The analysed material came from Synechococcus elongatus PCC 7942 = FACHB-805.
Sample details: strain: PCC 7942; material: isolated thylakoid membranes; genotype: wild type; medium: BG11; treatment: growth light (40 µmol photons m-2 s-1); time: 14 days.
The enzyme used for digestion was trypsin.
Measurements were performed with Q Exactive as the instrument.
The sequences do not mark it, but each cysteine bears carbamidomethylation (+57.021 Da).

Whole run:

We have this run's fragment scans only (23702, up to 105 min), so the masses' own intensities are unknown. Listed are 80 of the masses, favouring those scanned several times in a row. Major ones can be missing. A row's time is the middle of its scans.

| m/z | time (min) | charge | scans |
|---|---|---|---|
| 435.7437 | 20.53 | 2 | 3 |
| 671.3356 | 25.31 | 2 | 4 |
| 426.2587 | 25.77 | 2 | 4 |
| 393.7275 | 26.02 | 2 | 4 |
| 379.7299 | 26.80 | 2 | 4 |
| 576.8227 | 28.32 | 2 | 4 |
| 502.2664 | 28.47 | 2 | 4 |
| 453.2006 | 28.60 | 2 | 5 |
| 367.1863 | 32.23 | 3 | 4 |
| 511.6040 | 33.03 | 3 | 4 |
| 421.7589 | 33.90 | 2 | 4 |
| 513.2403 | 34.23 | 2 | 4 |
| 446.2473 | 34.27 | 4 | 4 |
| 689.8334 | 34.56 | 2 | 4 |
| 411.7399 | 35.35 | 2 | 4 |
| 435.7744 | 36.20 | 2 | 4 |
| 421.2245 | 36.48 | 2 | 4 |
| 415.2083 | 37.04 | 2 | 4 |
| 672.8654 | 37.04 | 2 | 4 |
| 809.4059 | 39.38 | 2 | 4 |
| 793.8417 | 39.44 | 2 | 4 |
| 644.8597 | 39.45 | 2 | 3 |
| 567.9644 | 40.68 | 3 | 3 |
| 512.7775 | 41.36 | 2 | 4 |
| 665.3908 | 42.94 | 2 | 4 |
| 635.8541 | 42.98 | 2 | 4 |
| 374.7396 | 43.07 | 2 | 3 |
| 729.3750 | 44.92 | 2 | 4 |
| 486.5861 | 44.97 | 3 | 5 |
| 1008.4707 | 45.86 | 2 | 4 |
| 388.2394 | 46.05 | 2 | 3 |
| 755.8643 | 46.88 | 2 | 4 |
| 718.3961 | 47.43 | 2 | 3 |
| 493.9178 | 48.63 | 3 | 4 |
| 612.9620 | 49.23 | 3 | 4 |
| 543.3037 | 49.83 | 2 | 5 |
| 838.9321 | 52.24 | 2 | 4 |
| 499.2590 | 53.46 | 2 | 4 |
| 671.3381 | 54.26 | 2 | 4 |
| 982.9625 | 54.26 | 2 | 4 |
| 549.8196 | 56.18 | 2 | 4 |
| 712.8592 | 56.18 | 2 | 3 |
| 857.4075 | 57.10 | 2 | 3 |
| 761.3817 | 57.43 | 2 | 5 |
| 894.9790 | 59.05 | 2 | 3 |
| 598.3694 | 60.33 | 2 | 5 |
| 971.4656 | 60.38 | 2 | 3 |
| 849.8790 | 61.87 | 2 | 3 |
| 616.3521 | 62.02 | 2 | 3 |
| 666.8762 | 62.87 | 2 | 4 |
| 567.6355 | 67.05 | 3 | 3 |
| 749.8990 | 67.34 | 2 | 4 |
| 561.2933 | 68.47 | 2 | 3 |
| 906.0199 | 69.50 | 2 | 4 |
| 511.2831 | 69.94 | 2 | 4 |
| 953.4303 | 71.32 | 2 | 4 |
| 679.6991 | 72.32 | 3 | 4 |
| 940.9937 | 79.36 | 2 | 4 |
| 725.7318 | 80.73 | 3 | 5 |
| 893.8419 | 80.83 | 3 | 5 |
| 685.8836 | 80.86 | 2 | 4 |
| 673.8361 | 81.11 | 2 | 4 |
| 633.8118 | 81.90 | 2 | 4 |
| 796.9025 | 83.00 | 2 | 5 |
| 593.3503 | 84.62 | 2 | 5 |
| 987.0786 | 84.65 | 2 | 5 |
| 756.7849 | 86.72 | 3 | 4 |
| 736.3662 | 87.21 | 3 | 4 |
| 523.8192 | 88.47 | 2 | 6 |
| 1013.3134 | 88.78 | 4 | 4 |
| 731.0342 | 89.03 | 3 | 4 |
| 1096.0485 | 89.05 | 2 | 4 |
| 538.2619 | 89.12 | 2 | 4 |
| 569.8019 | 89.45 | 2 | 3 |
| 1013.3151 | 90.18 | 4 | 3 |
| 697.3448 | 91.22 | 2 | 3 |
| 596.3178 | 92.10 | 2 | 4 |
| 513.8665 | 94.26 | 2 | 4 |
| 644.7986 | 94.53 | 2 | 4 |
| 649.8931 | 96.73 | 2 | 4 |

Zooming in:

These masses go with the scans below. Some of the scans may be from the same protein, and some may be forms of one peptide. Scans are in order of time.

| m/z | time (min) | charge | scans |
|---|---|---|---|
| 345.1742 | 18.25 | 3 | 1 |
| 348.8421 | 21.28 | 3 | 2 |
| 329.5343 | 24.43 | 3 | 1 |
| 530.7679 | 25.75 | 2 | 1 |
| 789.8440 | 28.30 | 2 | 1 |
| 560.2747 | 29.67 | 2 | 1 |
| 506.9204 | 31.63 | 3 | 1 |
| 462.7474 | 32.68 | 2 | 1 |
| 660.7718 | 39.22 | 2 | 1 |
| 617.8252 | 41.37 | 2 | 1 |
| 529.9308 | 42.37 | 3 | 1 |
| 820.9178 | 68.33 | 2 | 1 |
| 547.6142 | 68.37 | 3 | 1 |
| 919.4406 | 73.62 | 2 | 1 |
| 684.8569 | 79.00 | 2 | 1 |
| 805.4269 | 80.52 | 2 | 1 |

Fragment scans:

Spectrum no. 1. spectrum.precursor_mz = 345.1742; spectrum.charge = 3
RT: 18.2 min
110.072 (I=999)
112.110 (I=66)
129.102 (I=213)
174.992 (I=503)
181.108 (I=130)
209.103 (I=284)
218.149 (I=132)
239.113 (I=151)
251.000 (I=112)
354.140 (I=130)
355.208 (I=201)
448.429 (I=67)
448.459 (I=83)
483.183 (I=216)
Annotated peaks:
110.07 → imm. H
129.10 → y1-H2O
181.11 → HA-CO internal
209.10 → HA internal
218.15 → y2
239.11 → b2
354.14 → b3
355.21 → y3
483.18 → b4
First choice: THDEPVHAK (fairly high)
Protein: SynR (synR, Q31KD0)

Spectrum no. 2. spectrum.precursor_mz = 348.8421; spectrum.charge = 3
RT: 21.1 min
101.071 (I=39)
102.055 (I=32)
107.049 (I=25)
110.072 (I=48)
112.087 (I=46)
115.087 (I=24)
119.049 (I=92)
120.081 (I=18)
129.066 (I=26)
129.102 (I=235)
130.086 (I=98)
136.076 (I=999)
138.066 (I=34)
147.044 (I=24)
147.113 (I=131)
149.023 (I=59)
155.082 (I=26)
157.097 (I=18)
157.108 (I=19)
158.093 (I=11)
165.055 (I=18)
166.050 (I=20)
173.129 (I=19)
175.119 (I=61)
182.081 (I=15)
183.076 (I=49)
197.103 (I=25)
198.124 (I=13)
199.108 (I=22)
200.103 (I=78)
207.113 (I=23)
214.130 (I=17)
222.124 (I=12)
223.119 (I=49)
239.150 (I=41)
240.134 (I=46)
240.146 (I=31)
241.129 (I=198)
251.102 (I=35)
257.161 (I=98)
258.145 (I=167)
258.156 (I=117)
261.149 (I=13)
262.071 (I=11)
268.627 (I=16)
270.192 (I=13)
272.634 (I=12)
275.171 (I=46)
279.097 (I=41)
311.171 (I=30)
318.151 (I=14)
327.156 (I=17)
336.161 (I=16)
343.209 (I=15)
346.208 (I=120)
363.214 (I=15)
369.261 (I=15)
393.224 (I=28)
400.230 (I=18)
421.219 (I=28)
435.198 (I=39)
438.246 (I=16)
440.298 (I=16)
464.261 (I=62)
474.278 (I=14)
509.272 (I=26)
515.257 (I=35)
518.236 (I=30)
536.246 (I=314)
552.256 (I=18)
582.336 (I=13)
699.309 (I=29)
Annotated peaks:
101.07 → imm. Q
112.09 → imm. R-NH3
129.10 → y1-H2O
130.09 → y1-NH3
136.08 → imm. Y
147.11 → y1
200.10 → AQ internal
240.15 → b2-H2O
241.13 → b2-NH3
251.10 → YD-CO internal
257.16 → y2-H2O
258.15 → y2-NH3
258.16 → b2
268.63 → b4++
275.17 → y2
279.10 → YD internal
346.21 → y3
393.22 → a3
421.22 → b3
435.20 → RYD internal
509.27 → y4
518.24 → b4-H2O
536.25 → b4
699.31 → b5
First choice: TRYDYAQK (high)
Protein: SynR (synR, Q31KD0)

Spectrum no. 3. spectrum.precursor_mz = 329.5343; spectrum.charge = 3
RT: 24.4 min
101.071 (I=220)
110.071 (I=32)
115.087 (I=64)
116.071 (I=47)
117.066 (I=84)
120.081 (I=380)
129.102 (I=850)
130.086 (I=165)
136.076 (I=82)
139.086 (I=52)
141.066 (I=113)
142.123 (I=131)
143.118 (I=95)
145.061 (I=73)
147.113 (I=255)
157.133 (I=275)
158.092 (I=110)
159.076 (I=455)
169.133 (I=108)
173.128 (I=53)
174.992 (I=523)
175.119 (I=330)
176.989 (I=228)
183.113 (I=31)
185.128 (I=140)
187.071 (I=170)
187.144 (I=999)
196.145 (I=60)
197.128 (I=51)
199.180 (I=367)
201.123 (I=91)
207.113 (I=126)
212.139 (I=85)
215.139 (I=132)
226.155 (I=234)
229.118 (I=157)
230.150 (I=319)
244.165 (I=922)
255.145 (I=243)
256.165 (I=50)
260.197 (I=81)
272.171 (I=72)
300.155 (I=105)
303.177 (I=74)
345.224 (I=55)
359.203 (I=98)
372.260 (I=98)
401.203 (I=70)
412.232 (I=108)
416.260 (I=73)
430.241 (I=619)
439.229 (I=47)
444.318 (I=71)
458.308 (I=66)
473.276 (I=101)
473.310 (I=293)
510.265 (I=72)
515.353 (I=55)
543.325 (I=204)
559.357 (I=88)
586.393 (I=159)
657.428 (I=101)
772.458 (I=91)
Annotated peaks:
129.10 → y1-H2O
130.09 → y1-NH3
147.11 → y1
187.14 → a2
197.13 → b2-H2O
215.14 → b2
226.16 → y2-H2O
244.17 → y2
300.16 → IDA internal
372.26 → y3
401.20 → b4
412.23 → b8-NH3++
473.31 → y4
586.39 → y5
657.43 → y6
772.46 → y7
First choice: TIDAITKPK (high)
Protein: SynR (synR, Q31KD0)

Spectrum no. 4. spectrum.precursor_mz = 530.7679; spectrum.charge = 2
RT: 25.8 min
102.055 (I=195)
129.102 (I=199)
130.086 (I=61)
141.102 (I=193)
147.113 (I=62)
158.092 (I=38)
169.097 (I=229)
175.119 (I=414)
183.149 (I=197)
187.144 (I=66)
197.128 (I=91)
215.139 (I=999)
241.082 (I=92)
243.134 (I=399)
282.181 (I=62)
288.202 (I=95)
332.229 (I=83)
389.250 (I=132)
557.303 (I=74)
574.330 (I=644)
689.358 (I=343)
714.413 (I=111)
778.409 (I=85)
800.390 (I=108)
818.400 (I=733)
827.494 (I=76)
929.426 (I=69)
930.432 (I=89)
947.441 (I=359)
Annotated peaks:
102.06 → imm. E
158.09 → y1-NH3
175.12 → y1
215.14 → a2
243.13 → b2
288.20 → y2
389.25 → y3
557.30 → y5-NH3
574.33 → y5
689.36 → y6
800.39 → y7-H2O
818.40 → y7
929.43 → y8-H2O
947.44 → y8
First choice: LEEDGQTIR (high)
Protein: SynR (synR, Q31KD0)

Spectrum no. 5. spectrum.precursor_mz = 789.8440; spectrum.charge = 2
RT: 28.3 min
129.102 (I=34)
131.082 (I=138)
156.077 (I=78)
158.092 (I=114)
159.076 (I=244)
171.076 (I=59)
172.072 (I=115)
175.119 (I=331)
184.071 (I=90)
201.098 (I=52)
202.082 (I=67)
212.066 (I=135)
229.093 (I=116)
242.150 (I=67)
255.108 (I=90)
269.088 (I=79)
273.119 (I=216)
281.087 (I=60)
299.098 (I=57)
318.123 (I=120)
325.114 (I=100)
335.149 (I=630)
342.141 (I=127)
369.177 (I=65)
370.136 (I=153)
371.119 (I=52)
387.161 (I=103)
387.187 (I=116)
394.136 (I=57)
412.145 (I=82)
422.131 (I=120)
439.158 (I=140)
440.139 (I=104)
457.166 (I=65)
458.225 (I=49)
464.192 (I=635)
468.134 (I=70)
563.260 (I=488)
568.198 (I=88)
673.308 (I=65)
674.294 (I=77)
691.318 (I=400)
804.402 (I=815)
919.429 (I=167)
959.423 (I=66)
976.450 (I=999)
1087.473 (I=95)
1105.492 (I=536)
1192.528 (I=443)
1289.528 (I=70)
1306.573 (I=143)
Annotated peaks:
131.08 → a2
158.09 → y1-NH3
159.08 → b2
172.07 → GN internal
175.12 → y1
184.07 → NS-H2O internal
201.10 → NN-CO internal
202.08 → NS internal
229.09 → NN internal
242.15 → LQ internal
255.11 → b3-H2O
273.12 → b3
318.12 → y2-NH3
335.15 → y2
370.14 → b4-NH3
387.16 → b4
457.17 → b5-NH3
464.19 → y3
563.26 → y4
673.31 → y5-H2O
674.29 → y5-NH3
691.32 → y5
804.40 → y6
919.43 → y7
959.42 → y8-NH3
976.45 → y8
1087.47 → y9-H2O
1105.49 → y9
1192.53 → y10
1306.57 → y11
First choice: TGNNSEGDLQVECR (high)
Protein: SynR (synR, Q31KD0)

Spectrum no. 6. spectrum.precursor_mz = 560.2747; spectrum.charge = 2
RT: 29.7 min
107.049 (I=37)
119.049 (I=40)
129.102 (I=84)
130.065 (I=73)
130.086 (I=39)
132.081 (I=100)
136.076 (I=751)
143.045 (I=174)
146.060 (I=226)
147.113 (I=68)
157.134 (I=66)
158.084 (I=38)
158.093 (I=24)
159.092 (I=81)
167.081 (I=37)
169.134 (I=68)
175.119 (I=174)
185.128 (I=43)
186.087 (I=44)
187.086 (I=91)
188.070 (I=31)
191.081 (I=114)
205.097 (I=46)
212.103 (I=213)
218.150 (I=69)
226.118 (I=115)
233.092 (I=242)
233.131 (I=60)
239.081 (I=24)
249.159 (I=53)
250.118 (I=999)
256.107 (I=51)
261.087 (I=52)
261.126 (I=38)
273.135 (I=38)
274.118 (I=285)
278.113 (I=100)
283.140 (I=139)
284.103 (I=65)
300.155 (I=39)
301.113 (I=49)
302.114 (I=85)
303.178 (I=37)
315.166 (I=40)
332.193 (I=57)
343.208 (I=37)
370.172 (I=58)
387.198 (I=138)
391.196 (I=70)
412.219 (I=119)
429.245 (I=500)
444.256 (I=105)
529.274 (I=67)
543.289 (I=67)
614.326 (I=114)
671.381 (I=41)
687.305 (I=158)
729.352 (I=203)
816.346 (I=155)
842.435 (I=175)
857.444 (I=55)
Annotated peaks:
129.10 → y1-H2O
130.09 → y1-NH3
136.08 → imm. Y
147.11 → y1
158.09 → AN-CO internal
186.09 → AN internal
212.10 → NP internal
218.15 → y2
250.12 → a2
261.09 → b2-NH3
278.11 → b2
283.14 → ANP internal
300.16 → LDA internal
301.11 → DAN internal
315.17 → y3-NH3
332.19 → y3
391.20 → b3
412.22 → y4-NH3
429.25 → y4
543.29 → y5
614.33 → y6
729.35 → y7
842.44 → y8
First choice: NYLDANPNAK (high)
Protein: SynR (synR, Q31KD0)

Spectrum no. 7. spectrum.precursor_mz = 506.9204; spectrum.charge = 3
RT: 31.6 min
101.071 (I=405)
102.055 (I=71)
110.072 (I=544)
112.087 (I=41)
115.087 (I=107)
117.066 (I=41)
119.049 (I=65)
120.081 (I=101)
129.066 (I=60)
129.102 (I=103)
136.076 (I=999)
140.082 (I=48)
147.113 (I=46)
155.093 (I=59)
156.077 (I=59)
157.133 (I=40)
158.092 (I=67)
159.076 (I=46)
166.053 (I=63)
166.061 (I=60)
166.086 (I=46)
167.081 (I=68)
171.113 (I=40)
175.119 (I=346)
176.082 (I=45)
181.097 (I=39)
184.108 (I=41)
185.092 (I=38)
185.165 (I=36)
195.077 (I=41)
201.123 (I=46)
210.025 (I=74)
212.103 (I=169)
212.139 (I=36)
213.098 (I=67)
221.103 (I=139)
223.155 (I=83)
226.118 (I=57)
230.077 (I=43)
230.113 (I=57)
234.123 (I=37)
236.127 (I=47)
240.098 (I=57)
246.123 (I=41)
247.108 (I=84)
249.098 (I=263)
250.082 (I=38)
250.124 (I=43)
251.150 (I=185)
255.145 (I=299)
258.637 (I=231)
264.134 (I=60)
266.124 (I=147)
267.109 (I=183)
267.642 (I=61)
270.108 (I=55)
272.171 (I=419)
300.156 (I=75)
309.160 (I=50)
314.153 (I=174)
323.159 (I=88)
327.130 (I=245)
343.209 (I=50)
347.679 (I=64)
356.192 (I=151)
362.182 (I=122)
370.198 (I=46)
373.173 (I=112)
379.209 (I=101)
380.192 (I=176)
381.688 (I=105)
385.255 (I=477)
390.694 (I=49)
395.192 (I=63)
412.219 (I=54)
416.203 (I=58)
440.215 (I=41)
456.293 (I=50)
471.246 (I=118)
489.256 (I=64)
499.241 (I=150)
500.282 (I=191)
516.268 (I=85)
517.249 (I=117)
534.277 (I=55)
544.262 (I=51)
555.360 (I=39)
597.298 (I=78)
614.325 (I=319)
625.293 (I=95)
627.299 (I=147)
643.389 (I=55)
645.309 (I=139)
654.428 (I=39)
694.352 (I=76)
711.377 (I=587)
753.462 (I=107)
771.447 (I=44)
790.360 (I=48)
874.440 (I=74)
Annotated peaks:
101.07 → imm. Q
102.06 → a1
110.07 → imm. H
112.09 → imm. R-NH3
136.08 → imm. Y
158.09 → y1-NH3
175.12 → y1
184.11 → PN-CO internal
212.10 → PN internal
223.16 → HL-CO internal
230.08 → ND internal
249.10 → b2-H2O
250.12 → b4-H2O++
251.15 → HL internal
255.15 → y2-NH3
266.12 → HQ internal
267.11 → b2
272.17 → y2
314.15 → b5-H2O++
323.16 → b5++
327.13 → PND internal
347.68 → y6-NH3++
356.19 → y6++
362.18 → b3-H2O
379.21 → LHQ internal
380.19 → b3
385.26 → y3
440.22 → PNDI internal
489.26 → a4
499.24 → b4-H2O
500.28 → y4
516.27 → HLHQ internal
517.25 → b4
597.30 → y5-NH3
614.33 → y5
627.30 → b5-H2O
645.31 → b5
694.35 → y6-NH3
711.38 → y6
790.36 → b6-H2O
874.44 → y7
First choice: EHLHQYPNDIPR (high)
Protein: SynR (synR, Q31KD0)

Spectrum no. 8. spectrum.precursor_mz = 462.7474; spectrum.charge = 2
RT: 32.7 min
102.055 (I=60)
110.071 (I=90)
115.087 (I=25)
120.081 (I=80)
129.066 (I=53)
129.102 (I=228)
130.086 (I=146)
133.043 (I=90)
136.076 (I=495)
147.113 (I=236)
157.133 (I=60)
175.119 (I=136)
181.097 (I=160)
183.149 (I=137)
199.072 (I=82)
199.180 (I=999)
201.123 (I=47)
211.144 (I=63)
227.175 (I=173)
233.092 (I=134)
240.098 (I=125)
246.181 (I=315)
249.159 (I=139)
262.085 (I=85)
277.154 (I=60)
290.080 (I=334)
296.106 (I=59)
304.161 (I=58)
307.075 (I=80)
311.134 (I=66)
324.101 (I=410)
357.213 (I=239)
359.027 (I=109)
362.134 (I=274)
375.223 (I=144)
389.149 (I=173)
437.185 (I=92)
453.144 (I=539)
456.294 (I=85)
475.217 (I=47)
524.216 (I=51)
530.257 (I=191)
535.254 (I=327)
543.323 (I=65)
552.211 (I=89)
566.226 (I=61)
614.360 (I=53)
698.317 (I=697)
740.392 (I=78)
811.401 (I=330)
Annotated peaks:
102.06 → imm. E
129.10 → y1-H2O
130.09 → y1-NH3
133.04 → imm. C(cam)
136.08 → imm. Y
147.11 → y1
199.18 → a2
227.18 → b2
246.18 → y2
249.16 → LY-CO internal
262.09 → CE-CO internal
277.15 → LY internal
290.08 → CE internal
296.11 → YC-CO internal
324.10 → YC internal
357.21 → y3-H2O
375.22 → y3
389.15 → CEV internal
437.19 → LYC internal
453.14 → YCE internal
535.25 → y4
552.21 → YCEV internal
566.23 → LYCE internal
698.32 → y5
811.40 → y6
First choice: ILYCEVK (high)
Protein: SynR (synR, Q31KD0)

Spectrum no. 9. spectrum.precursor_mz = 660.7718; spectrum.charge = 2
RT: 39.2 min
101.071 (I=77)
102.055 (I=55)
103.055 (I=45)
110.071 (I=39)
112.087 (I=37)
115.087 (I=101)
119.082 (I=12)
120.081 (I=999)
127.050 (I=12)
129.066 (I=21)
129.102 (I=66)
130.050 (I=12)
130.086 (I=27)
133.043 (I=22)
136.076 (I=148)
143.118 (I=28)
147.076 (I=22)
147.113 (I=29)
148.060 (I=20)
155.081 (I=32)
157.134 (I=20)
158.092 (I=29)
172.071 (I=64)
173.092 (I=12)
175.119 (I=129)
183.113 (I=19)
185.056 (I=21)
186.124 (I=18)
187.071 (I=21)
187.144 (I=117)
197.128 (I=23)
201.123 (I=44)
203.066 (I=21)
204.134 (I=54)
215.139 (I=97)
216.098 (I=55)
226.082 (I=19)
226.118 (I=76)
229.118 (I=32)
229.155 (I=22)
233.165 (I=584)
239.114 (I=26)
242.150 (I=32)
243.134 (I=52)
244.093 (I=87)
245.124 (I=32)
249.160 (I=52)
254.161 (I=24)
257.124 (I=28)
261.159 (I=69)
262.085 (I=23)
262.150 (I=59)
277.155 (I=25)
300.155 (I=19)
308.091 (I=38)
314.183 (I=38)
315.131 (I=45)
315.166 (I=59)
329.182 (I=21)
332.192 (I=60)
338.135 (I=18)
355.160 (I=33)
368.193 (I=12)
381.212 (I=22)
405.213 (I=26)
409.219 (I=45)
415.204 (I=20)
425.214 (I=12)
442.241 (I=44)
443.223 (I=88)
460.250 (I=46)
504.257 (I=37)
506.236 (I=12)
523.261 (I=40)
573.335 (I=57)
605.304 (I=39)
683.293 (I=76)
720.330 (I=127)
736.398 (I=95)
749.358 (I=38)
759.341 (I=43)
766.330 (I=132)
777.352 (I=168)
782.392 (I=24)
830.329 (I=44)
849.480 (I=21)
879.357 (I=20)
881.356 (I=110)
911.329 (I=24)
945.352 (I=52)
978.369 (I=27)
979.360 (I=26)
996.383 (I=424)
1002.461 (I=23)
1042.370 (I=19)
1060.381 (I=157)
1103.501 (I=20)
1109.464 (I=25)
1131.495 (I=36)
Annotated peaks:
112.09 → imm. R-NH3
120.08 → imm. F
133.04 → imm. C(cam)
158.09 → y1-NH3
175.12 → y1
233.17 → a2
245.12 → y2-NH3
261.16 → b2
262.15 → y2
409.22 → y3
506.24 → y4-NH3
523.26 → y4
683.29 → y5
766.33 → y6-CH4SO
830.33 → y6
881.36 → y7-CH4SO
945.35 → y7
996.38 → y8-CH4SO
1042.37 → b8-NH3
1060.38 → y8
1109.46 → y9-CH4SO
First choice: FIDDM[+15.9949]CNFSR (high)
Protein: SynR (synR, Q31KD0)

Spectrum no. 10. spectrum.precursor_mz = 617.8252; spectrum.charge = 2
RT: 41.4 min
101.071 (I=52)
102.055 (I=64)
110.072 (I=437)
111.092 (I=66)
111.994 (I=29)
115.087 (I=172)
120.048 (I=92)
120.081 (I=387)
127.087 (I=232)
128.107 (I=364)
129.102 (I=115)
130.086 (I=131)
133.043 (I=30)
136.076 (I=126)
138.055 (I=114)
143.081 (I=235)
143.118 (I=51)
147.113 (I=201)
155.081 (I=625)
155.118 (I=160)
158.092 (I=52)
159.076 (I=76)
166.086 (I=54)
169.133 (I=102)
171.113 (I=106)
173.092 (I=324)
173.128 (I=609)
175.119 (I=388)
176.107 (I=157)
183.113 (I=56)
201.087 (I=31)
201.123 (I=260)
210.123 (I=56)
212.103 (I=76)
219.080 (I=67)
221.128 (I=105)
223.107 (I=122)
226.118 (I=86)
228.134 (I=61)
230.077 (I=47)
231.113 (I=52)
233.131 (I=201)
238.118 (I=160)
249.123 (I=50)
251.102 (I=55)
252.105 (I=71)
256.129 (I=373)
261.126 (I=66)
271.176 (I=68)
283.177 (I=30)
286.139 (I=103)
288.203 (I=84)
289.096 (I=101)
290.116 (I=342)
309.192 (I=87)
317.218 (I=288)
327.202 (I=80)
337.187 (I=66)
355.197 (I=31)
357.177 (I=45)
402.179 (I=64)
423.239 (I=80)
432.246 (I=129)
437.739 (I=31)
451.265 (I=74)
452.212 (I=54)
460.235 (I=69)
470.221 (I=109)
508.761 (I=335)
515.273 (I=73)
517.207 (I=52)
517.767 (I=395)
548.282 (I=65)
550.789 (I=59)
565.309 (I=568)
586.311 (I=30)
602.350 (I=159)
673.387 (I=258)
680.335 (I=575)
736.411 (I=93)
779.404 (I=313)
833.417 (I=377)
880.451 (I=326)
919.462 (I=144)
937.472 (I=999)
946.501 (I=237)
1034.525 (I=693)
Annotated peaks:
127.09 → PG-CO internal
136.08 → imm. Y
155.08 → PG internal
158.09 → y1-NH3
159.08 → GT internal
173.13 → a2
175.12 → y1
183.11 → b2-H2O
201.12 → b2
230.08 → DN internal
238.12 → TPG-H2O internal
256.13 → TPG internal
271.18 → y2-NH3
288.20 → y2
327.20 → a4
337.19 → b4-H2O
355.20 → b4
357.18 → TPGT internal
451.27 → y3
460.24 → y8-H2O++
470.22 → PGTVD internal
508.76 → y9-H2O++
517.77 → y9++
548.28 → y4-NH3
565.31 → y4
680.34 → y5
779.40 → y6
880.45 → y7
919.46 → y8-H2O
937.47 → y8
1034.53 → y9
First choice: VTPGTVDNYLR (high)
Protein: SynR (synR, Q31KD0)

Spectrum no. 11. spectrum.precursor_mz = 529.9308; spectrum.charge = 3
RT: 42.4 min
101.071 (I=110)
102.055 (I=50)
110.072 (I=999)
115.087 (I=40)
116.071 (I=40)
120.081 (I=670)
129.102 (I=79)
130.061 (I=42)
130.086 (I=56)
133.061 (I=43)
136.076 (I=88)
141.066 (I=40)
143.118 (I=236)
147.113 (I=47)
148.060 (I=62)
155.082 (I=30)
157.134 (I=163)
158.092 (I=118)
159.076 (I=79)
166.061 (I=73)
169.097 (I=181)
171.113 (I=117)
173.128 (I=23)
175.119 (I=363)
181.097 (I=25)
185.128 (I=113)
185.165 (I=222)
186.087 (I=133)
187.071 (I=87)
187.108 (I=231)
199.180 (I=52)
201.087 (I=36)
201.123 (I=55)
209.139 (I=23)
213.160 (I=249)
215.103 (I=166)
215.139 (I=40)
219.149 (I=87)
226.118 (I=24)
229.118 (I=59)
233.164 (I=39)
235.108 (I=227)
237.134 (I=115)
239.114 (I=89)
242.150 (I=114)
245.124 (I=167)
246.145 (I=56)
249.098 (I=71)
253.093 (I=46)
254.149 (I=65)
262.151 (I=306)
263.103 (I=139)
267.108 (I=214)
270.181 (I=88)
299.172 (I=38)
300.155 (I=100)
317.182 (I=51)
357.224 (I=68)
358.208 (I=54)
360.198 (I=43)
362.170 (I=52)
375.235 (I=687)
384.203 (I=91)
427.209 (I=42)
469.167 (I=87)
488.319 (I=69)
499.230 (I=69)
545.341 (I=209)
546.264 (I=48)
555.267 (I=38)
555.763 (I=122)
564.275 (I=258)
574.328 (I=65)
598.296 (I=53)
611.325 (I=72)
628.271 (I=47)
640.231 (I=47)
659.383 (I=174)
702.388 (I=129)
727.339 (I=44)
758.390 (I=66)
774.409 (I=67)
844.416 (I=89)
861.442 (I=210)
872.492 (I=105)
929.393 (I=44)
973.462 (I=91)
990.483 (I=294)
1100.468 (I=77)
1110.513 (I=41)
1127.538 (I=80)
Annotated peaks:
102.06 → imm. E
110.07 → imm. H
120.08 → imm. F
143.12 → GI-CO internal
158.09 → y1-NH3
171.11 → GI internal
173.13 → IS-CO internal
175.12 → y1
187.11 → a2
201.12 → IS internal
209.14 → VH-CO internal
215.10 → b2
235.11 → DF-CO internal
237.13 → VH internal
239.11 → HE-CO internal
245.12 → y2-NH3
249.10 → HE-H2O internal
262.15 → y2
263.10 → DF internal
267.11 → HE internal
357.22 → y3-H2O
358.21 → y3-NH3
362.17 → b3
375.24 → y3
384.20 → FVH internal
469.17 → HESD internal
488.32 → y4
499.23 → DFVH internal
545.34 → y5
555.27 → y10-H2O++
555.76 → y10-NH3++
564.28 → y10++
598.30 → b5
659.38 → y6
727.34 → b6
774.41 → y7
844.42 → y8-NH3
861.44 → y8
929.39 → b8
973.46 → y9-NH3
990.48 → y9
1100.47 → b10
1110.51 → y10-NH3
1127.54 → y10
First choice: VDFVHESDNGIISR (high)
Protein: SynR (synR, Q31KD0)

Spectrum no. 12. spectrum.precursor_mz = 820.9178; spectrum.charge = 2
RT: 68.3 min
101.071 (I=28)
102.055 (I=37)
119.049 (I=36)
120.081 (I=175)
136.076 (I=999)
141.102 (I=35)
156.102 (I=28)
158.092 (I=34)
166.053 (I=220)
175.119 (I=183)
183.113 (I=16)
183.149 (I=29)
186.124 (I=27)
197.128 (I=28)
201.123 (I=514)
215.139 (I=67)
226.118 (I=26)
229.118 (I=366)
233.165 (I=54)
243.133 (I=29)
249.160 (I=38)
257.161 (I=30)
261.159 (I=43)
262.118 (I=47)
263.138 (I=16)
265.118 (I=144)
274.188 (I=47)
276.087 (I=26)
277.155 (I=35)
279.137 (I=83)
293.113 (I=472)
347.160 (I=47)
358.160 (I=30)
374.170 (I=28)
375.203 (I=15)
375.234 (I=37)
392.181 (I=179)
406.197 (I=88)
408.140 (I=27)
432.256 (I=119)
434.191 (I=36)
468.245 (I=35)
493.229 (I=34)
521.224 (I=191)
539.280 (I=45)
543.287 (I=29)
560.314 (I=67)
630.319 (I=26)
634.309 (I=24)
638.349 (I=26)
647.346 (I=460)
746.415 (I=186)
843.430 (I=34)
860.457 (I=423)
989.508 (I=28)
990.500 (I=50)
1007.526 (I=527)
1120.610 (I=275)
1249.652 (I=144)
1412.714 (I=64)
Annotated peaks:
101.07 → imm. Q
102.06 → imm. E
120.08 → imm. F
136.08 → imm. Y
158.09 → y1-NH3
175.12 → y1
201.12 → a2
215.14 → EL-CO internal
229.12 → b2
233.17 → LF-CO internal
243.13 → EL internal
249.16 → IY-CO internal
257.16 → y2-NH3
261.16 → LF internal
262.12 → FN internal
265.12 → YE-CO internal
274.19 → y2
277.16 → IY internal
293.11 → YE internal
374.17 → b3-H2O
375.20 → LFN internal
375.23 → y3
392.18 → b3
406.20 → IYE internal
432.26 → y4
493.23 → a4
521.22 → b4
543.29 → y5-NH3
560.31 → y5
630.32 → y6-NH3
634.31 → b5
647.35 → y6
746.42 → y7
843.43 → y8-NH3
860.46 → y8
989.51 → y9-H2O
990.50 → y9-NH3
1007.53 → y9
1120.61 → y10
1249.65 → y11
1412.71 → y12
First choice: DIYELFNVSQGTVR (high)
Protein: SynR (synR, Q31KD0)

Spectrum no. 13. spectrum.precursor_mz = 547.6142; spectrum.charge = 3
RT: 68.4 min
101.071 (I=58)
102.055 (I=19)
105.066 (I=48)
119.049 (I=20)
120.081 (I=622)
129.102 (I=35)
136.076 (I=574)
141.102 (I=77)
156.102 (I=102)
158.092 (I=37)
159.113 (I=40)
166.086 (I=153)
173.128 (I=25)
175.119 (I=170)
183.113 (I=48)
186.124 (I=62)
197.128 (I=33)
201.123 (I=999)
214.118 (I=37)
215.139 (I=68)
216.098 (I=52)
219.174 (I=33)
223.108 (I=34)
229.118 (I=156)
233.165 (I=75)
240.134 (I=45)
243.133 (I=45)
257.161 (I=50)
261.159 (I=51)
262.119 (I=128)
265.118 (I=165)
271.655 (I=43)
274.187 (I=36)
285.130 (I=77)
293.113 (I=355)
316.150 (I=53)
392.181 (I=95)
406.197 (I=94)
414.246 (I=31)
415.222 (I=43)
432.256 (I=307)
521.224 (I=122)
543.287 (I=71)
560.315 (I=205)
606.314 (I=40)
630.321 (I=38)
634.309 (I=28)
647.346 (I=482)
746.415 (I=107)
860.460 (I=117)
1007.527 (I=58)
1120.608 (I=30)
Same neutral mass as scan 12, at another charge and at about the same time. The peaks in common include scan 12's y2, y4, y5, y6, y7, y8, y9 and y10.
Annotated peaks:
101.07 → imm. Q
102.06 → imm. E
120.08 → imm. F
136.08 → imm. Y
158.09 → y1-NH3
175.12 → y1
186.12 → NV-CO internal
201.12 → a2
214.12 → NV internal
215.14 → EL-CO internal
216.10 → SQ internal
229.12 → b2
233.17 → LF-CO internal
243.13 → EL internal
257.16 → y2-NH3
261.16 → LF internal
262.12 → FN internal
265.12 → YE-CO internal
271.66 → y5-H2O++
274.19 → y2
293.11 → YE internal
392.18 → b3
406.20 → IYE internal
414.25 → y4-H2O
432.26 → y4
521.22 → b4
543.29 → y5-NH3
560.32 → y5
606.31 → a5
630.32 → y6-NH3
634.31 → b5
647.35 → y6
746.42 → y7
860.46 → y8
1007.53 → y9
1120.61 → y10
First choice: DIYELFNVSQGTVR (high)
Protein: SynR (synR, Q31KD0)

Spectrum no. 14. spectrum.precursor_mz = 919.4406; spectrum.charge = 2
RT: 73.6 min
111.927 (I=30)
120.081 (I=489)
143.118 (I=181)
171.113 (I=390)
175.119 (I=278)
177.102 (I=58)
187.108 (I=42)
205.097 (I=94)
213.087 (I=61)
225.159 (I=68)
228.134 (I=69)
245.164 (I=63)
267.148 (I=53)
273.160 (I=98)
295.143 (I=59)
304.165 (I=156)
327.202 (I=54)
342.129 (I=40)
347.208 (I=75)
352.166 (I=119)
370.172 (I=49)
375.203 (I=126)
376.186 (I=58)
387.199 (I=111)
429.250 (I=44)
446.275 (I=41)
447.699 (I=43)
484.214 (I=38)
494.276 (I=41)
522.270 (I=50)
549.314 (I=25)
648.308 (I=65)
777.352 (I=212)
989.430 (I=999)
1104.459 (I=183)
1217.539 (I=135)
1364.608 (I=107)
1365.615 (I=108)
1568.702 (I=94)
Annotated peaks:
120.08 → imm. F
143.12 → a2
171.11 → b2
175.12 → y1
177.10 → GF-CO internal
205.10 → GF internal
213.09 → DP internal
228.13 → AVG internal
267.15 → FF-CO internal
295.14 → FF internal
304.17 → VGF internal
327.20 → b4
342.13 → PDE internal
352.17 → GFF internal
370.17 → y3-NH3
375.20 → AVGF internal
376.19 → FLD internal
387.20 → y3
484.21 → y4-NH3
648.31 → y5
777.35 → y6
989.43 → y8
1104.46 → y9
1217.54 → y10
1364.61 → y11
1365.62 → y11 isotope
1568.70 → y13
First choice: VAVGFFLDPDEFNPDR (high)
Protein: SynR (synR, Q31KD0)

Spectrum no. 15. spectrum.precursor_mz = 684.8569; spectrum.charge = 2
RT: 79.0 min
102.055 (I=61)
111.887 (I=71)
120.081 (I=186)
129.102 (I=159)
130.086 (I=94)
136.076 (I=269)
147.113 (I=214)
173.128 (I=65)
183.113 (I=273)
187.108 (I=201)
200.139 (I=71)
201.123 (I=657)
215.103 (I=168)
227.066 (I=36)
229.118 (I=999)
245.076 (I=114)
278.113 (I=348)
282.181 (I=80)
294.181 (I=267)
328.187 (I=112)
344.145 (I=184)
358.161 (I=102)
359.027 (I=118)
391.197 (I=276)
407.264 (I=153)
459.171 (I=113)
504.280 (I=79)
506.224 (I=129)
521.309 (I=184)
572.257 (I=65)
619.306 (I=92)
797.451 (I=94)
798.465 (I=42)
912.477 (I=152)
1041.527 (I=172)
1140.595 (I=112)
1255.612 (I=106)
Annotated peaks:
102.06 → imm. E
120.08 → imm. F
129.10 → y1-H2O
130.09 → y1-NH3
136.08 → imm. Y
147.11 → y1
187.11 → DV-CO internal
201.12 → a2
215.10 → DV internal
227.07 → ED-H2O internal
229.12 → b2
245.08 → ED internal
278.11 → YN internal
294.18 → y2
328.19 → b3
344.15 → DVE internal
358.16 → EDI internal
391.20 → IYN internal
407.26 → y3
459.17 → DVED internal
504.28 → y4-NH3
506.22 → DIYN internal
521.31 → y4
572.26 → b5
619.31 → y10-H2O++
797.45 → y6
912.48 → y7
1041.53 → y8
1140.60 → y9
1255.61 → y10
First choice: IDVEDIYNLFK (high)
Protein: SynR (synR, Q31KD0)

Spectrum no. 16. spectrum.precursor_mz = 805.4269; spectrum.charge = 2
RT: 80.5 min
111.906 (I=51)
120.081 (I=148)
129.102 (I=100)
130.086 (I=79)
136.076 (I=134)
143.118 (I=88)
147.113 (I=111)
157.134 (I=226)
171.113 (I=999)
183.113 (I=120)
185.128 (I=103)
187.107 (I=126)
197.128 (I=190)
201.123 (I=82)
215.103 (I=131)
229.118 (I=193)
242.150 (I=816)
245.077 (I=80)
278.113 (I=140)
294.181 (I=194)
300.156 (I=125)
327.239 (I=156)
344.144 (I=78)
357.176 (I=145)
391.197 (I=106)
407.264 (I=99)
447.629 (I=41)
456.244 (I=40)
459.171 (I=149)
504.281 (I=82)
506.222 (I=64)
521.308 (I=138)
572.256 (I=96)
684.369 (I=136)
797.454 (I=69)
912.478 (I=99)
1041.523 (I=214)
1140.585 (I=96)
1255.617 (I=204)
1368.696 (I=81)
Compared with scan 15, the neutral mass is about 241.14 Da heavier. Recurring here: that scan's y2, y3, y4, y6, y7, y8, y9 and y10.
Annotated peaks:
120.08 → imm. F
129.10 → y1-H2O
130.09 → y1-NH3
136.08 → imm. Y
143.12 → a2
147.11 → y1
157.13 → AI-CO internal
171.11 → b2
185.13 → AI internal
187.11 → DV-CO internal
201.12 → ID-CO internal
215.10 → DV internal
229.12 → ID internal
242.15 → b3
245.08 → ED internal
278.11 → YN internal
294.18 → y2
300.16 → AID internal
344.14 → DVE internal
357.18 → GAID internal
391.20 → IYN internal
407.26 → y3
459.17 → DVED internal
504.28 → y4-NH3
506.22 → DIYN internal
521.31 → y4
684.37 → y5
797.45 → y6
912.48 → y7
1041.52 → y8
1140.59 → y9
1255.62 → y10
1368.70 → y11
First choice: IGAIDVEDIYNLFK (high)
Protein: SynR (synR, Q31KD0)

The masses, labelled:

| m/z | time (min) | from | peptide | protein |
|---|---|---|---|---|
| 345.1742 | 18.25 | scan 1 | THDEPVHAK | synR |
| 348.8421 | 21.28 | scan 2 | TRYDYAQK | synR |
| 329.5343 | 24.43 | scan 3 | TIDAITKPK | synR |
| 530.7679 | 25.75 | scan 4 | LEEDGQTIR | synR |
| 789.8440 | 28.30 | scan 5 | TGNNSEGDLQVECR | synR |
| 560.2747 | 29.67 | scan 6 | NYLDANPNAK | synR |
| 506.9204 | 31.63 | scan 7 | EHLHQYPNDIPR | synR |
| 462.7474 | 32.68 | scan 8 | ILYCEVK | synR |
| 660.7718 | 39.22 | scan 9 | FIDDM[+15.9949]CNFSR | synR |
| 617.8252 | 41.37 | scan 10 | VTPGTVDNYLR | synR |
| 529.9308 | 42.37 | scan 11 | VDFVHESDNGIISR | synR |
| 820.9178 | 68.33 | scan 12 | DIYELFNVSQGTVR | synR |
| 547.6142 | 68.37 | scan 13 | DIYELFNVSQGTVR | synR |
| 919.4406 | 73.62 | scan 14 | VAVGFFLDPDEFNPDR | synR |
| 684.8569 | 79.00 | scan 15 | IDVEDIYNLFK | synR |
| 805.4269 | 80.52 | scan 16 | IGAIDVEDIYNLFK | synR |

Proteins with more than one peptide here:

- Scans 1, 2, 3, 4, 5, 6, 7, 8, 9, 10, 11, 12, 13, 14, 15 and 16: 15 peptides of SynR (synR, Q31KD0). These scans cover residues 4-11, 18-40, 45-54, 77-113, 150-158, 171-179, 194-207, 234-247, 254-260, 281-296 and 340-349 of its 362 residues.